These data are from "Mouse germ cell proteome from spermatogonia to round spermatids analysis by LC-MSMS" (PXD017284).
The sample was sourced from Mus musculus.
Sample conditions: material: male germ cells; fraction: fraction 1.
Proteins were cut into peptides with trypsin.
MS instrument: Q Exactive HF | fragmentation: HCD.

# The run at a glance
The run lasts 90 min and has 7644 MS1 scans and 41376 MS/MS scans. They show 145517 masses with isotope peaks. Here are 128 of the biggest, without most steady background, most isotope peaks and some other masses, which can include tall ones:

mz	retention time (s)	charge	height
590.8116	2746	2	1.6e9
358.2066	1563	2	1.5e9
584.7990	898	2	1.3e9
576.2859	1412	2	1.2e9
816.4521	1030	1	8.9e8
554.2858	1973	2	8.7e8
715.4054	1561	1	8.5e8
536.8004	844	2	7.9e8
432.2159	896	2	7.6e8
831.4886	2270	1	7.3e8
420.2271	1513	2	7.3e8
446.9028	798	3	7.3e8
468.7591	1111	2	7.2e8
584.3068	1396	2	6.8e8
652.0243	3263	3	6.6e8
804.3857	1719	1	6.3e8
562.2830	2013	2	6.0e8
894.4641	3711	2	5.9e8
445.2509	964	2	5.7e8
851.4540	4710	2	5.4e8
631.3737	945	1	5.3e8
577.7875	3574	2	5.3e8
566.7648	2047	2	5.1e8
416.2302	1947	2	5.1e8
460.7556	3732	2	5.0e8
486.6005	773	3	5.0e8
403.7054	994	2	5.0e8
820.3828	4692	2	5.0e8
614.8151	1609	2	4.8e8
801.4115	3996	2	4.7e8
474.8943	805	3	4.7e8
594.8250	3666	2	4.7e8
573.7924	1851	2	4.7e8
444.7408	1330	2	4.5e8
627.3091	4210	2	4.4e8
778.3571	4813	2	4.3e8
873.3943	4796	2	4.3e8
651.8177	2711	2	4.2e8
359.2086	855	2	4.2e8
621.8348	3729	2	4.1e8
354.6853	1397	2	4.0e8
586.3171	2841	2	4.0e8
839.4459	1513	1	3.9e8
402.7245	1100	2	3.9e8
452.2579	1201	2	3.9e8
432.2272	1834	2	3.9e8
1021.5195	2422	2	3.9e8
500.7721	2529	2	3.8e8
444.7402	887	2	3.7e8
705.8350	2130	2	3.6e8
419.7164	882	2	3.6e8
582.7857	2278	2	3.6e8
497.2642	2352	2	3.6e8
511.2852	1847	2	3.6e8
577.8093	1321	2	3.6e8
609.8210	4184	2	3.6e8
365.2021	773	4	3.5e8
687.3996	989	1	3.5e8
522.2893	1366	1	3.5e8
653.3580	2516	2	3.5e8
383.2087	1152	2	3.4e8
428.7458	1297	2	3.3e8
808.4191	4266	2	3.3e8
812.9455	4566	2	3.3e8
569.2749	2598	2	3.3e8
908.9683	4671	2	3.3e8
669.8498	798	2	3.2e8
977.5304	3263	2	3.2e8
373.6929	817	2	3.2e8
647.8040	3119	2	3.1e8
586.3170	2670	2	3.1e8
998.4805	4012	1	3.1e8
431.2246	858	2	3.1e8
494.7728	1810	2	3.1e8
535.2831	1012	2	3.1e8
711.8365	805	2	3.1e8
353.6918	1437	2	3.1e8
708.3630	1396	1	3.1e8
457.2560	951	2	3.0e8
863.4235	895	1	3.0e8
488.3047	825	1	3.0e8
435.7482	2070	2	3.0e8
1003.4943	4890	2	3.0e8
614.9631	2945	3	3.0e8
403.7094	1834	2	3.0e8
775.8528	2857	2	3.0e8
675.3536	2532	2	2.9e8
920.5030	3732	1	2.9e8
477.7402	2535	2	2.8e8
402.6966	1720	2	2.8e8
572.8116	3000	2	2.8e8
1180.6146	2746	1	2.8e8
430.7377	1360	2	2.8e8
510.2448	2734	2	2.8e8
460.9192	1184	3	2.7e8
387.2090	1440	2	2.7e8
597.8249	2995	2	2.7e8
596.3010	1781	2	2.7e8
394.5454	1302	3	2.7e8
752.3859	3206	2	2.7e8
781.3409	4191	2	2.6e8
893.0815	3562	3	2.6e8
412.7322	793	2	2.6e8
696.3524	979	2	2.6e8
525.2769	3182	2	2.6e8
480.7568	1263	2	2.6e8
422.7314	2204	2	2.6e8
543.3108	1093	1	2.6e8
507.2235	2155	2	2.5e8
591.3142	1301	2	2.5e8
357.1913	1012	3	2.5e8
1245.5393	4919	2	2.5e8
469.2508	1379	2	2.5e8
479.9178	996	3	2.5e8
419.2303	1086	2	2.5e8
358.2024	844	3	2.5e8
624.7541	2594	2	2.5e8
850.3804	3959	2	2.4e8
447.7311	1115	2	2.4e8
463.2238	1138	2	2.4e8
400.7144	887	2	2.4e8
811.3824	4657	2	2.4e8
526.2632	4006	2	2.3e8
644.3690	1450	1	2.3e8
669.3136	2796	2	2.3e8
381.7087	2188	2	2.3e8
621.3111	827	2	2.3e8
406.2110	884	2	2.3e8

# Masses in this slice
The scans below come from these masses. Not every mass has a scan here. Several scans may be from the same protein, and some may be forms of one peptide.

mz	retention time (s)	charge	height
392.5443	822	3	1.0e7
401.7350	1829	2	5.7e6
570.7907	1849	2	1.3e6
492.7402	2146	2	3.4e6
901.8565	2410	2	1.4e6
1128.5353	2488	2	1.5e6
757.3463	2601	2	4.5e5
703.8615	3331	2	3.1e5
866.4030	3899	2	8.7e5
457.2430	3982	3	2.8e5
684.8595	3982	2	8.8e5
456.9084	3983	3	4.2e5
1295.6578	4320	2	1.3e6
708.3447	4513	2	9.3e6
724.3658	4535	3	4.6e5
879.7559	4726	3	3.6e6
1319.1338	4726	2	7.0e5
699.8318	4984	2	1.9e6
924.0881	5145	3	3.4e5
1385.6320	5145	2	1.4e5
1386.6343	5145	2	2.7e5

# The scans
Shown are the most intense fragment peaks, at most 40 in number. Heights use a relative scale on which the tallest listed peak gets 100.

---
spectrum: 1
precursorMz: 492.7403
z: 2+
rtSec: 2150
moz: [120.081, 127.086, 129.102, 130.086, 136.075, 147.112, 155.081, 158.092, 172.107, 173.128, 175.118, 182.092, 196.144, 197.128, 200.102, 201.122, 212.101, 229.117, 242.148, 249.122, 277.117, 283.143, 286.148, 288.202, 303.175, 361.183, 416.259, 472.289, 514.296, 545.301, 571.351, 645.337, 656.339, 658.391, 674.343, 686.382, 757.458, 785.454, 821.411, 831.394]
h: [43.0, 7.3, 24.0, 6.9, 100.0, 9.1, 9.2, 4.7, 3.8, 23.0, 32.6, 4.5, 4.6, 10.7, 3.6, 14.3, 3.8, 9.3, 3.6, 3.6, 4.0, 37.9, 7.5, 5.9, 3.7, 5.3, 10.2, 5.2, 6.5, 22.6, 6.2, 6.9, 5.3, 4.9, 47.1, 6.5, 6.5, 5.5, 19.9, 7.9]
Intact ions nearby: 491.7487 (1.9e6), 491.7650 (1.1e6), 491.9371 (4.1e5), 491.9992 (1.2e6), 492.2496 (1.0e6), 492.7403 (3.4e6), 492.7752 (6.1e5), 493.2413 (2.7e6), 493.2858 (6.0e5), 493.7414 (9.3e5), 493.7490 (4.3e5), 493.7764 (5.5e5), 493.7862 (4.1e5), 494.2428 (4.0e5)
Best candidate: YFEEIQR
Probability correct: 99%
Assignments:
120.081 → F immonium
136.075 → Y immonium
158.092 → y1-NH3+
175.118 → y1+
242.148 → int. IQ
249.122 → int. FE-CO
277.117 → int. FE
283.143 → a2+
286.148 → y2-NH3+
303.175 → y2+
416.259 → y3+
545.301 → y4+
656.339 → y5-H2O+
674.343 → y5+
821.411 → y6+
Probable second peptide in the scan: GPGEMPEIR (2+), giving b2+ 155.081, b3+ 212.101, y2+ 288.202, y4+ 514.296, y5+ 645.337, y7+ 831.394

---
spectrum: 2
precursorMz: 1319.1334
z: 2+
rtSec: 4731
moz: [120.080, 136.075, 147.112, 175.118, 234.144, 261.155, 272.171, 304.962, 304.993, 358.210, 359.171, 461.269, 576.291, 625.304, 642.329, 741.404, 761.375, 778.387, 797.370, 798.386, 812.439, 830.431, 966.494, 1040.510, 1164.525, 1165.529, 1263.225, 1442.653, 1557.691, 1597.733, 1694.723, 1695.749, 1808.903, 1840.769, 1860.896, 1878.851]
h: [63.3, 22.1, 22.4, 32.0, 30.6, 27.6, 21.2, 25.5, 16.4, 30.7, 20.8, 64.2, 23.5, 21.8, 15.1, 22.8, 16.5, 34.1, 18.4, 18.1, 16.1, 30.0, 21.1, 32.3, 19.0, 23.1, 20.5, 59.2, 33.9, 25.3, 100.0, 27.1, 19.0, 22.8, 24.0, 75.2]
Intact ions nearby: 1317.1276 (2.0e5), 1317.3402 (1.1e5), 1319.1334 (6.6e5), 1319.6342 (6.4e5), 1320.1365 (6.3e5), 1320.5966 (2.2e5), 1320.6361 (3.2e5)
Best candidate: TSNPFLVAIHDSEADYVTTDNLSK
Probability correct: 90%
Assignments:
120.080 → F immonium
136.075 → Y immonium
147.112 → y1+
234.144 → y2+
261.155 → int. FL
358.210 → int. PFL
461.269 → y4+
576.291 → y5+
642.329 → b6-H2O+
741.404 → b7-H2O+
761.375 → y7-NH3+
778.387 → y7+
812.439 → b8-H2O+
830.431 → b8+
1040.510 → y9+
1442.653 → y13+
1557.691 → y14+
1597.733 → b15+
1694.723 → y15+
1878.851 → y17+

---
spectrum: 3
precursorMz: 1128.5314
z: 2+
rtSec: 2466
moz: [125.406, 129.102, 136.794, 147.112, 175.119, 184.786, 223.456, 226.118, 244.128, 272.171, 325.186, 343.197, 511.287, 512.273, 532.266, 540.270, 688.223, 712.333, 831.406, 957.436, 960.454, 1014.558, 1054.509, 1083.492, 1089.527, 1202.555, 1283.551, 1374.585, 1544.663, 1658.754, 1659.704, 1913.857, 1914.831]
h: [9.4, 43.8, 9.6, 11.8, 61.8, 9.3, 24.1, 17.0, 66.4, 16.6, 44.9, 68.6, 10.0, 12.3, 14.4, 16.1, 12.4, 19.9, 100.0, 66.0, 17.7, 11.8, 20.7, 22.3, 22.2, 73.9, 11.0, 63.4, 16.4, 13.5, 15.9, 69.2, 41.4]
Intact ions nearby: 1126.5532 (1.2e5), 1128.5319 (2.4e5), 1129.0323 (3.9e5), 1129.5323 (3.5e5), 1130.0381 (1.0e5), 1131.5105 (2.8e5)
Best candidate: DKVPSAGGGIGDGGQEPTTGNWR
Probability correct: 90%
Assignments:
175.119 → y1+
226.118 → b2-H2O+
244.128 → b2+
325.186 → b3-H2O+
343.197 → b3+
532.266 → y4+
831.406 → y7+
957.436 → y20++
960.454 → y8+
1054.509 → b12+
1202.555 → y11+
1374.585 → y13+
1658.754 → y17+
1913.857 → y20+

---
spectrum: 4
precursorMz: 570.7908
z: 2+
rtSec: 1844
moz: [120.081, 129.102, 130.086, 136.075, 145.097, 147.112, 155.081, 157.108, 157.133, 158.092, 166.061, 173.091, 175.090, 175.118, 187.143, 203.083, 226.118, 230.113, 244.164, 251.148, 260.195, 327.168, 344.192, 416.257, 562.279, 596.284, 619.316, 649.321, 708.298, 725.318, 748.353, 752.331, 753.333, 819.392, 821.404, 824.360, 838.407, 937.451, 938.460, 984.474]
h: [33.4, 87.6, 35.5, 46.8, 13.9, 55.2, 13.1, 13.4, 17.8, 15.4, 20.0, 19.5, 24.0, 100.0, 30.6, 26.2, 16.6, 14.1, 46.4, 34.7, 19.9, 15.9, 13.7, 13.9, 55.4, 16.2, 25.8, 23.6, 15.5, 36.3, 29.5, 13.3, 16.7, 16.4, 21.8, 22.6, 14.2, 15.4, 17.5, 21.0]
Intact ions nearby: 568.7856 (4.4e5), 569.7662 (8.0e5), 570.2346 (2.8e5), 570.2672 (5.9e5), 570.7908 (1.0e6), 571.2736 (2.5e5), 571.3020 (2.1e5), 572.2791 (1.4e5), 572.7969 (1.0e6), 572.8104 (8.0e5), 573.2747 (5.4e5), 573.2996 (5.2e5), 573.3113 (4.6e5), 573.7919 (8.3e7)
Against scan 1, this peptide measures about 156.10 Da heavier. Recurring here: scan 1's y1+, y3+ and y6+.
Best candidate: RYFEEIQR
Probability correct: 99%
Assignments:
120.081 → F immonium
136.075 → Y immonium
157.108 → y1-H2O+
158.092 → y1-NH3+
175.118 → y1+
416.257 → y3+
562.279 → precursor-NH3++
596.284 → b4+
708.298 → b5-NH3+
725.318 → b5+
821.404 → y6+
838.407 → b6+
984.474 → y7+

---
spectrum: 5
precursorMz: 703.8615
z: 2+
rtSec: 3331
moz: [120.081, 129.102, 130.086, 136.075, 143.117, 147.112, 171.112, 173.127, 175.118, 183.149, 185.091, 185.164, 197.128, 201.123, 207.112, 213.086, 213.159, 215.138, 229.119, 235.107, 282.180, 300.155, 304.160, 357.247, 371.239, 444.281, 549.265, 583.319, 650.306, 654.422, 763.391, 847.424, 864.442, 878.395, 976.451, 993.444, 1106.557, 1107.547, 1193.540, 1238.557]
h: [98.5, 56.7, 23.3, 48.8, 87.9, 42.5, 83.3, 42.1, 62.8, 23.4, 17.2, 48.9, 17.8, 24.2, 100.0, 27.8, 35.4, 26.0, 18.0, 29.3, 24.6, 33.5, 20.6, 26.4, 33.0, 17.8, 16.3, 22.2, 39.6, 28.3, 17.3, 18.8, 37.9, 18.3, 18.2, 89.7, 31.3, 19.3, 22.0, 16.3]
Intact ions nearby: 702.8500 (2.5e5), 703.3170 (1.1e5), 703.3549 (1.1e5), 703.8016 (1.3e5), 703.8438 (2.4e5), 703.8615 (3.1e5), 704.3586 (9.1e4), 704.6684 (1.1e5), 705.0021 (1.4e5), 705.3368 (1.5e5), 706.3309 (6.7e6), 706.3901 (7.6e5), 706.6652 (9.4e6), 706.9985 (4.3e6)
Best candidate: GLEIETLTASSER isolated at M+1
Probability correct: 99%
Assignments:
143.117 → a2+
171.112 → b2+
175.118 → y1+
300.155 → b3+
304.160 → y2+
549.265 → y5+
650.306 → y6+
763.391 → y7+
864.442 → y8+
976.451 → y9-NH3+
1106.557 → y10+

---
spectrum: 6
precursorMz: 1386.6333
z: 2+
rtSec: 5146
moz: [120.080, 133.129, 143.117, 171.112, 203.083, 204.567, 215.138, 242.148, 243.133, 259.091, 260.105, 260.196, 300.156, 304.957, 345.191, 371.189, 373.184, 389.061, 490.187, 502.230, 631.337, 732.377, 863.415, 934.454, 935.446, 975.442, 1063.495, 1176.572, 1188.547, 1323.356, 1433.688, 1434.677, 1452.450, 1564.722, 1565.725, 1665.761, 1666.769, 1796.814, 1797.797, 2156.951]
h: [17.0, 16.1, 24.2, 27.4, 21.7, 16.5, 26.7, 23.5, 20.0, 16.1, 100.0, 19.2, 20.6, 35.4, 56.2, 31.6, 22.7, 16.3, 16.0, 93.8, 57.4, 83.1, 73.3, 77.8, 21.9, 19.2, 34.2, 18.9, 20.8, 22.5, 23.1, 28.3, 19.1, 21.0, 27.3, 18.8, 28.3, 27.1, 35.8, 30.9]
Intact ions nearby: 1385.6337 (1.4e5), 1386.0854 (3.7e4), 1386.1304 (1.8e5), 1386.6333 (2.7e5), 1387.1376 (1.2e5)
Best candidate: MAGIEITEEMTMEQLEAMTGGEQLK isolated at M+2
Probability correct: 99%
Assignments:
143.117 → int. GI-CO
171.112 → int. GI
203.083 → b2+
215.138 → int. IT
242.148 → int. QL
243.133 → int. IE
259.091 → int. EE
260.105 → b3+
260.196 → y2+
345.191 → a4+
371.189 → int. EQL
373.184 → b4+
502.230 → b5+
631.337 → y6+
732.377 → y7+
863.415 → y8+
934.454 → y9+
1063.495 → y10+
1176.572 → y11+
1188.547 → b11-H2O+
1433.688 → y13+
1564.722 → y14+
1565.725 → y14+ iso1
1665.761 → y15+
1666.769 → y15+ iso1
1796.814 → y16+

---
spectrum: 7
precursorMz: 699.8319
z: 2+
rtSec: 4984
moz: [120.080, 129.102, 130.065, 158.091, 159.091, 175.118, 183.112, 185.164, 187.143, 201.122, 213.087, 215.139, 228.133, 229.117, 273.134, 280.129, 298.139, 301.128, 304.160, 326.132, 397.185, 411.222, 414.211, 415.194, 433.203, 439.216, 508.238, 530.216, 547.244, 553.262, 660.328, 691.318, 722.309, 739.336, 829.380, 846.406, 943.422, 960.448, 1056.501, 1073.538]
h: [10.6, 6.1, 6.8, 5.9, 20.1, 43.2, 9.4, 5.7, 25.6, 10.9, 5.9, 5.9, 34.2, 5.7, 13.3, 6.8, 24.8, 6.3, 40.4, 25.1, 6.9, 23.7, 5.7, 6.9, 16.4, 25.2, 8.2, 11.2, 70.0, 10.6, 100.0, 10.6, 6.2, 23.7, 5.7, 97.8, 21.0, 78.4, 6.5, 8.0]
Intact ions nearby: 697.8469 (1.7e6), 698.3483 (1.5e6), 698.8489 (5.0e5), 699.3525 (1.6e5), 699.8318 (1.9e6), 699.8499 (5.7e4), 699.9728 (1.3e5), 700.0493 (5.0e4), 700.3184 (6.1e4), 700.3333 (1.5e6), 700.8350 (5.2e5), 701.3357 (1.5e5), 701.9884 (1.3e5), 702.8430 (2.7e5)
Best candidate: (-17.03)-QDVLNWLNEER
Probability correct: 99%
Assignments:
158.091 → y1-NH3+
159.091 → W immonium
175.118 → y1+
228.133 → int. LN
273.134 → int. NW-CO
298.139 → a3+
301.128 → int. NW
304.160 → y2+
326.132 → b3+
411.222 → a4+
414.211 → int. LNW
415.194 → y3-H2O+
433.203 → y3+
439.216 → b4+
530.216 → y4-NH3+
547.244 → y4+
553.262 → b5+
660.328 → y5+
691.318 → precursor-NH3++
722.309 → b6-NH3+
739.336 → b6+
829.380 → y6-NH3+
846.406 → y6+
943.422 → y7-NH3+
960.448 → y7+
1056.501 → y8-NH3+
1073.538 → y8+

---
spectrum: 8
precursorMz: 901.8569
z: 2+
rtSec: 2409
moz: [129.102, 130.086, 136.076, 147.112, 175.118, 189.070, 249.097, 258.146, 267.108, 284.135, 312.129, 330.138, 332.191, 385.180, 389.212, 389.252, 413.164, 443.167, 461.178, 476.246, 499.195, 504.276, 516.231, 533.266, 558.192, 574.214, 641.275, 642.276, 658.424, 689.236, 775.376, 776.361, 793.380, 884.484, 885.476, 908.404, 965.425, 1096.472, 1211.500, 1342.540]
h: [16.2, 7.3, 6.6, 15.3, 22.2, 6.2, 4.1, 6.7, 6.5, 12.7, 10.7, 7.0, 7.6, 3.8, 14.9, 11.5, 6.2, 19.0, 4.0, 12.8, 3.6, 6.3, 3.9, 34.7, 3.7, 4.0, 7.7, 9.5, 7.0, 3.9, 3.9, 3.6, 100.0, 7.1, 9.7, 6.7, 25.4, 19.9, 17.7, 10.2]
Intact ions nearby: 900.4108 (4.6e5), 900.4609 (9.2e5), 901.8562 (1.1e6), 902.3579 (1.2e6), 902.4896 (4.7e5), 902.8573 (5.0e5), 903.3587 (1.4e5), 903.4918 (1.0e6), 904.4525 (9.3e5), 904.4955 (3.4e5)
Best candidate: MGGGGTMN(+0.98)MGDPYGSGGQK
Probability correct: 99%
Assignments:
129.102 → y1-H2O+
130.086 → y1-NH3+
136.076 → Y immonium
147.112 → y1+
189.070 → b2+
258.146 → y2-NH3+
330.138 → int. SGGQ
332.191 → y3+
389.212 → y4+
443.167 → b6-H2O+
461.178 → b6+
476.246 → y5+
533.266 → y6+
574.214 → b7-H2O+
689.236 → b8-H2O+
775.376 → y8-H2O+
776.361 → y8-NH3+
793.380 → y8+
908.404 → y9+
965.425 → y10+
1096.472 → y11+
1211.500 → y12+
1342.540 → y13+

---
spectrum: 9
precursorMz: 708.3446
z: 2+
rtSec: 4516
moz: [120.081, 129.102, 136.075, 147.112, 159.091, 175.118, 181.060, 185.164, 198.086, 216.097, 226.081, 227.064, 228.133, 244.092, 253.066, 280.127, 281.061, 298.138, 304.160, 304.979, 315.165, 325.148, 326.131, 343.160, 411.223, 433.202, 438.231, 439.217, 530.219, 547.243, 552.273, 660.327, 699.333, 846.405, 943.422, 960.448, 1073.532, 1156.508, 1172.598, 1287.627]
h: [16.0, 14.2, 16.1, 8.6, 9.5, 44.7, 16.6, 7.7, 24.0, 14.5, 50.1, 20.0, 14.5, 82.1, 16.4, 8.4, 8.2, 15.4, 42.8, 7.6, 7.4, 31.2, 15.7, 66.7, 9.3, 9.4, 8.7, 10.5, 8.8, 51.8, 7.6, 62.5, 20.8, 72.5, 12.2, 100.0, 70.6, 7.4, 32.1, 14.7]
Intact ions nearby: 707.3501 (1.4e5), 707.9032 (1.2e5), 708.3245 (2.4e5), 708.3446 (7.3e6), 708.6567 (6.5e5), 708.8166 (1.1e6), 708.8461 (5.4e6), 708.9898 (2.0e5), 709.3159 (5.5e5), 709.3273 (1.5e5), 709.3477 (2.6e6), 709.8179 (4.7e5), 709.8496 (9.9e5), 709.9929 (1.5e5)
Against scan 7, this peptide measures about 17.03 Da heavier. Recurring here: that scan's y1+, y2+, y3+, y4+, y5+, y6+, y7+ and y8+. Shifted by that mass: scan 7's b3+ to 343.160.
Best candidate: QDVLNWLNEER
Probability correct: 99%
Assignments:
159.091 → W immonium
175.118 → y1+
216.097 → a2+
226.081 → b2-H2O+
227.064 → b2-NH3+
228.133 → int. LN
244.092 → b2+
304.160 → y2+
315.165 → a3+
325.148 → b3-H2O+
326.131 → b3-NH3+
343.160 → b3+
433.202 → y3+
438.231 → b4-H2O+
439.217 → b4-NH3+
530.219 → y4-NH3+
547.243 → y4+
552.273 → b5-H2O+
660.327 → y5+
846.405 → y6+
943.422 → y7-NH3+
960.448 → y7+
1073.532 → y8+
1172.598 → y9+
1287.627 → y10+

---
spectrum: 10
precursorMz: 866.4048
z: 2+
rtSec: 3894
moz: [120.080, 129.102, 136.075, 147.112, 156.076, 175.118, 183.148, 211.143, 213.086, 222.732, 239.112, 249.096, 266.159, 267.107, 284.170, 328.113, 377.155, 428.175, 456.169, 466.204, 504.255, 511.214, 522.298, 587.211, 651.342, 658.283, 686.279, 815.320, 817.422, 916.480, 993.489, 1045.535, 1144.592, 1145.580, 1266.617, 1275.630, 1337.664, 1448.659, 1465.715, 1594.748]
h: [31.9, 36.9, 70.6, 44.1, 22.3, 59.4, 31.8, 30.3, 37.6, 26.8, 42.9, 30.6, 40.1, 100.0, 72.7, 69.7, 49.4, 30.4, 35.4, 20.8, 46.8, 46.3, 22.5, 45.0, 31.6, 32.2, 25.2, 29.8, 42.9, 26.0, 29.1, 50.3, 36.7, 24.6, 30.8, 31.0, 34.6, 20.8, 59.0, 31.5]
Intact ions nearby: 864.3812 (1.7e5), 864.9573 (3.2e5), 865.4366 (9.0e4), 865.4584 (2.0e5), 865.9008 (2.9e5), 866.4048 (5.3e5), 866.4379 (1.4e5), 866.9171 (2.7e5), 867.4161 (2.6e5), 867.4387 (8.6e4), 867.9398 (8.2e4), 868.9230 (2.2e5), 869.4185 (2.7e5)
Best candidate: HEQASSVLNDISEFR
Probability correct: 90%
Assignments:
120.080 → F immonium
175.118 → y1+
239.112 → a2+
249.096 → b2-H2O+
267.107 → b2+
377.155 → b3-H2O+
466.204 → b4+
651.342 → y5+
993.489 → y8+
1266.617 → y11+
1337.664 → y12+
1465.715 → y13+
1594.748 → y14+

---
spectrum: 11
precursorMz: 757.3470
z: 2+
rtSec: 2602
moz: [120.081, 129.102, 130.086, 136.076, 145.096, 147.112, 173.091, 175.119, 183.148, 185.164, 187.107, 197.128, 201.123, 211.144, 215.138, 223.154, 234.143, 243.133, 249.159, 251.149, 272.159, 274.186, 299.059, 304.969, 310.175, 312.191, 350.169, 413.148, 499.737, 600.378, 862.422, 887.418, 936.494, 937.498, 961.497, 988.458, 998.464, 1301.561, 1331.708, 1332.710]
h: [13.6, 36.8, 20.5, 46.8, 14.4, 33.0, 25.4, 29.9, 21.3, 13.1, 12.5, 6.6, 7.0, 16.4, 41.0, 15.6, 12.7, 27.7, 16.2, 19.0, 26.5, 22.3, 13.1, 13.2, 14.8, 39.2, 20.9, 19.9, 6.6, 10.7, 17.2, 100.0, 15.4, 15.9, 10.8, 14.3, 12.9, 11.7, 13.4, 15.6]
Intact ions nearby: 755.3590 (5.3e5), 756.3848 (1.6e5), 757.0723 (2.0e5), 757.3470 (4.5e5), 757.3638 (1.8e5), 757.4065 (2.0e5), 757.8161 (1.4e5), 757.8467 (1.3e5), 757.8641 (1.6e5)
Best candidate: C(+39.99)TAPLTPSSSPEQR
Probability correct: 35%
Other possibilities: none of these (65%)
Assignments:
175.119 → y1+
413.148 → b4+
887.418 → y8+
988.458 → y9+

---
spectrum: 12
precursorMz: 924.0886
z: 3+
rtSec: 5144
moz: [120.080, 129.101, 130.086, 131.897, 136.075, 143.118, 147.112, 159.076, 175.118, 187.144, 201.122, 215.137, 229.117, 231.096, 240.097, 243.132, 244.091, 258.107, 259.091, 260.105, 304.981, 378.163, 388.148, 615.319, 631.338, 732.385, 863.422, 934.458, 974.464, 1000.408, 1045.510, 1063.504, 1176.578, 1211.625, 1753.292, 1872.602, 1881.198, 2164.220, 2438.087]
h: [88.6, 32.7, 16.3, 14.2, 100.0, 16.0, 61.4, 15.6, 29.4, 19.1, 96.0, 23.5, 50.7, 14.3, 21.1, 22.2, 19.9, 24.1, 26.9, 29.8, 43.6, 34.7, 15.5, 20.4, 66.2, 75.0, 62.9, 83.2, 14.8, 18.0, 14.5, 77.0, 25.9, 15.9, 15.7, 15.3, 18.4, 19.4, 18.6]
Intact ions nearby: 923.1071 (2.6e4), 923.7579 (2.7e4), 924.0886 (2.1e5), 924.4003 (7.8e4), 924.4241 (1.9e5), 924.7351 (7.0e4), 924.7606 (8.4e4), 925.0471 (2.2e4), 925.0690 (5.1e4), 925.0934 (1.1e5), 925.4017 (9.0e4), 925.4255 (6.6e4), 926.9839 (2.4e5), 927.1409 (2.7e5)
Best candidate: MAGIEITEEMTMEQLEAMTGGEQLK
Probability correct: 90%
Assignments:
129.101 → y1-H2O+
130.086 → y1-NH3+
147.112 → y1+
244.091 → int. GGE
260.105 → b3+
615.319 → b6+
631.338 → y6+
732.385 → y7+
863.422 → y8+
934.458 → y9+
1063.504 → y10+
1176.578 → y11+

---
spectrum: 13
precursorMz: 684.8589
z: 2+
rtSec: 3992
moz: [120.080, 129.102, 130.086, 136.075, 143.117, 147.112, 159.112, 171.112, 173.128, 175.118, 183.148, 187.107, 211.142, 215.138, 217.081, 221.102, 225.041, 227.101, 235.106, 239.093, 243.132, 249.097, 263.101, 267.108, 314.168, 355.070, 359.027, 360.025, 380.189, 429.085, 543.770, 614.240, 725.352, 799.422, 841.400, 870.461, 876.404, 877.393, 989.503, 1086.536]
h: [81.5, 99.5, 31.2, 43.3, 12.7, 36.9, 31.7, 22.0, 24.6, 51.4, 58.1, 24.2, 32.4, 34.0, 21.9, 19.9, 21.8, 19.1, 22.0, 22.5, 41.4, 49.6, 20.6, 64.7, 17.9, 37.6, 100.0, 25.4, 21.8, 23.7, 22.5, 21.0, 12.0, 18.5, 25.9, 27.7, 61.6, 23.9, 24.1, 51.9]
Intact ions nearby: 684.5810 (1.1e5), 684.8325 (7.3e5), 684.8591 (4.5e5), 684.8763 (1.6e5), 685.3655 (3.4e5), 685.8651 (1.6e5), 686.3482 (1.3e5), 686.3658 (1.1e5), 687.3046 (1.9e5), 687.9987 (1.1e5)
Best candidate: EHLEMLIDQLK
Probability correct: 90%
Assignments:
129.102 → y1-H2O+
130.086 → y1-NH3+
147.112 → y1+
249.097 → b2-H2O+
267.108 → b2+
380.189 → b3+

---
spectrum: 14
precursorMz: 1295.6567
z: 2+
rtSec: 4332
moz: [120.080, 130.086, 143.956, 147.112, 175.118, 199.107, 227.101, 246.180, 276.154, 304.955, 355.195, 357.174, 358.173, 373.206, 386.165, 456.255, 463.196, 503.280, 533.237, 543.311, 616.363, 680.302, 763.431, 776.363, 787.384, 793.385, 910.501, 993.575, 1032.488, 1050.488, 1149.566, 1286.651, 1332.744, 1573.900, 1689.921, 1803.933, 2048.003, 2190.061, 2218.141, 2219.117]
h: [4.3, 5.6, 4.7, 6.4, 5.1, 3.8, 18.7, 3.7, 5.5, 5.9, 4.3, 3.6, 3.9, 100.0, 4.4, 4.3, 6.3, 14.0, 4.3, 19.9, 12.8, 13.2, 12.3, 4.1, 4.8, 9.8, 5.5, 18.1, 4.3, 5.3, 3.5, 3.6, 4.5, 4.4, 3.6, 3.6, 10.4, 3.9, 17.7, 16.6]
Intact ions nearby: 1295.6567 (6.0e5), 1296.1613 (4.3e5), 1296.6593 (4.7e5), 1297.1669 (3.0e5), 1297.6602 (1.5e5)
Best candidate: TTPRPVIVEPLEQLDDEDGLPEK
Probability correct: 90%
Assignments:
130.086 → y1-NH3+
147.112 → y1+
199.107 → int. TP
227.101 → int. EP
276.154 → y2+
355.195 → y3-H2O+
357.174 → int. QLD
373.206 → y3+
456.255 → b4+
543.311 → y5+
787.384 → y7+
993.575 → b9+
1149.566 → b21-NH3++
1286.651 → precursor-H2O++
1332.744 → b12+
1573.900 → b14+
1803.933 → b16+
2048.003 → b18+
2218.141 → b20+

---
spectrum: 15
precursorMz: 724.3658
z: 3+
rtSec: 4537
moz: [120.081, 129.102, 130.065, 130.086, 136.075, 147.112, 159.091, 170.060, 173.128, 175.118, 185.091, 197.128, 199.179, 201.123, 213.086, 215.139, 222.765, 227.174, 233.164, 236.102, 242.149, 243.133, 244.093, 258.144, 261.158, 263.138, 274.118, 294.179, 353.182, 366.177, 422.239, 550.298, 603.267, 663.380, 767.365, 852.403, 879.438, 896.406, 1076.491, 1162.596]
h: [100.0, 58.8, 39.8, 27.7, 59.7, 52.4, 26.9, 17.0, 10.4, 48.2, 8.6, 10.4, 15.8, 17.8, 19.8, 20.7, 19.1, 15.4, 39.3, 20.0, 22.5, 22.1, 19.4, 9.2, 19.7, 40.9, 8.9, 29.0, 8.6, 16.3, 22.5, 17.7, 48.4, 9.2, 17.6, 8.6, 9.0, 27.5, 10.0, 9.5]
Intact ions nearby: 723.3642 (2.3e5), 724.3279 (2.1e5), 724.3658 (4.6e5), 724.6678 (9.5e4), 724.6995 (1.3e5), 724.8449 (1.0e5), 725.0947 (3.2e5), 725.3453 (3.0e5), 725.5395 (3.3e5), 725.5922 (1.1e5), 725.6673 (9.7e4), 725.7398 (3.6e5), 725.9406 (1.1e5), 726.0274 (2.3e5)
Best candidate: EHVSTVNELEELQLQFQK
Probability correct: 90%
Assignments:
120.081 → F immonium
129.102 → y1-H2O+
130.086 → y1-NH3+
147.112 → y1+
258.144 → y2-NH3+
366.177 → b3+
422.239 → y3+
550.298 → y4+
663.380 → y5+
767.365 → b7+
896.406 → b8+
1162.596 → y9+

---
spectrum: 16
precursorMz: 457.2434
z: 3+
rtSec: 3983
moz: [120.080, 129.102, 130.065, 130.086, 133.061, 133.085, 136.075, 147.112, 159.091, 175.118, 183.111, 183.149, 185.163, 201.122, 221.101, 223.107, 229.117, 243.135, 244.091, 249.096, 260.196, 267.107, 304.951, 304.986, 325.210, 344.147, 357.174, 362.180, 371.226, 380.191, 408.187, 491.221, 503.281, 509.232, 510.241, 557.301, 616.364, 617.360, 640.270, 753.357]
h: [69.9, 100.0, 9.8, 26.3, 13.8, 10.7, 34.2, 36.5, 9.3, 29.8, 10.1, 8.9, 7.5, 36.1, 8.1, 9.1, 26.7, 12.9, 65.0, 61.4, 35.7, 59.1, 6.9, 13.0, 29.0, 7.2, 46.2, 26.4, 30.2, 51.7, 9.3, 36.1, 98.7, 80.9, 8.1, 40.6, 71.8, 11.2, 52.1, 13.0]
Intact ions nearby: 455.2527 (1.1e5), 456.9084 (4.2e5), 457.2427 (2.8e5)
Best candidate: EHLEMLIDQLK isolated at M+1
Probability correct: 99%
Assignments:
129.102 → y1-H2O+
130.086 → y1-NH3+
147.112 → y1+
201.122 → int. ID-CO
229.117 → int. ID
243.135 → y4-H2O++
244.091 → int. DQ
249.096 → b2-H2O+
260.196 → y2+
267.107 → b2+
357.174 → int. IDQ
362.180 → b3-H2O+
371.226 → y3-NH3+
380.191 → b3+
491.221 → b4-H2O+
503.281 → y4+
509.232 → b4+
616.364 → y5+
640.270 → b5+
753.357 → b6+

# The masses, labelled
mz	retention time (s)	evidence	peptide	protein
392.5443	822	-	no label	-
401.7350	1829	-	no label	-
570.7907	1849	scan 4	RYFEEIQR	Ncoa5
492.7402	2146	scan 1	YFEEIQR	Ncoa5
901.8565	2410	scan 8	MGGGGTMN(+0.98)MGDPYGSGGQK	Sfpq
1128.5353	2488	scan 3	DKVPSAGGGIGDGGQEPTTGNWR	a variant or close relative of Dnm1l
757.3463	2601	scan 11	C(+39.99)TAPLTPSSSPEQR (only a guess)	Ppp6r3, if the peptide is right
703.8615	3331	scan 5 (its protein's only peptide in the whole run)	GLEIETLTASSER isolated at M+1	Znf654 (rests on one peptide)
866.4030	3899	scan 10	HEQASSVLNDISEFR	Thoc2
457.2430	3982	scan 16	EHLEMLIDQLK isolated at M+1	Gcc2
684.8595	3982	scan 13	EHLEMLIDQLK	Gcc2
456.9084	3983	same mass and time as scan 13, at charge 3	EHLEMLIDQLK	Gcc2
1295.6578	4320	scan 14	TTPRPVIVEPLEQLDDEDGLPEK	Sfpq
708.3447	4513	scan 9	QDVLNWLNEER	Ppp6r3
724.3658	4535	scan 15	EHVSTVNELEELQLQFQK	Gcc2
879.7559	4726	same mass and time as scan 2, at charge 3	TSNPFLVAIHDSEADYVTTDNLSK	Rtn4
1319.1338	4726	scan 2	TSNPFLVAIHDSEADYVTTDNLSK	Rtn4
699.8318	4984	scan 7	(-17.03)-QDVLNWLNEER	Ppp6r3
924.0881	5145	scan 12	MAGIEITEEMTMEQLEAMTGGEQLK	Thoc2
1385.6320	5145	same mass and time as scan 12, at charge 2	MAGIEITEEMTMEQLEAMTGGEQLK	Thoc2
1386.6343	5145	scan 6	MAGIEITEEMTMEQLEAMTGGEQLK isolated at M+2	Thoc2

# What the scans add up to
- Scans 1 and 4: 2 peptides of Nuclear receptor coactivator 5 (Ncoa5, Q91W39). These scans cover residues 183-190 of its 579 residues.
- Scans 6, 10 and 12: 2 peptides of THO complex subunit 2 (Thoc2, B1AZI6). These scans cover residues 63-77 and 686-710 of its 1594 residues.
- Scans 8 and 14: 2 peptides of Splicing factor, proline- and glutamine-rich (Sfpq, Q8VIJ6). These scans cover residues 432-454 and 604-622 of its 699 residues.
- Scans 13, 15 and 16: 2 peptides of GRIP and coiled-coil domain-containing protein 2 (Gcc2, Q8CHG3). These scans cover residues 1108-1125 and 1344-1354 of its 1680 residues.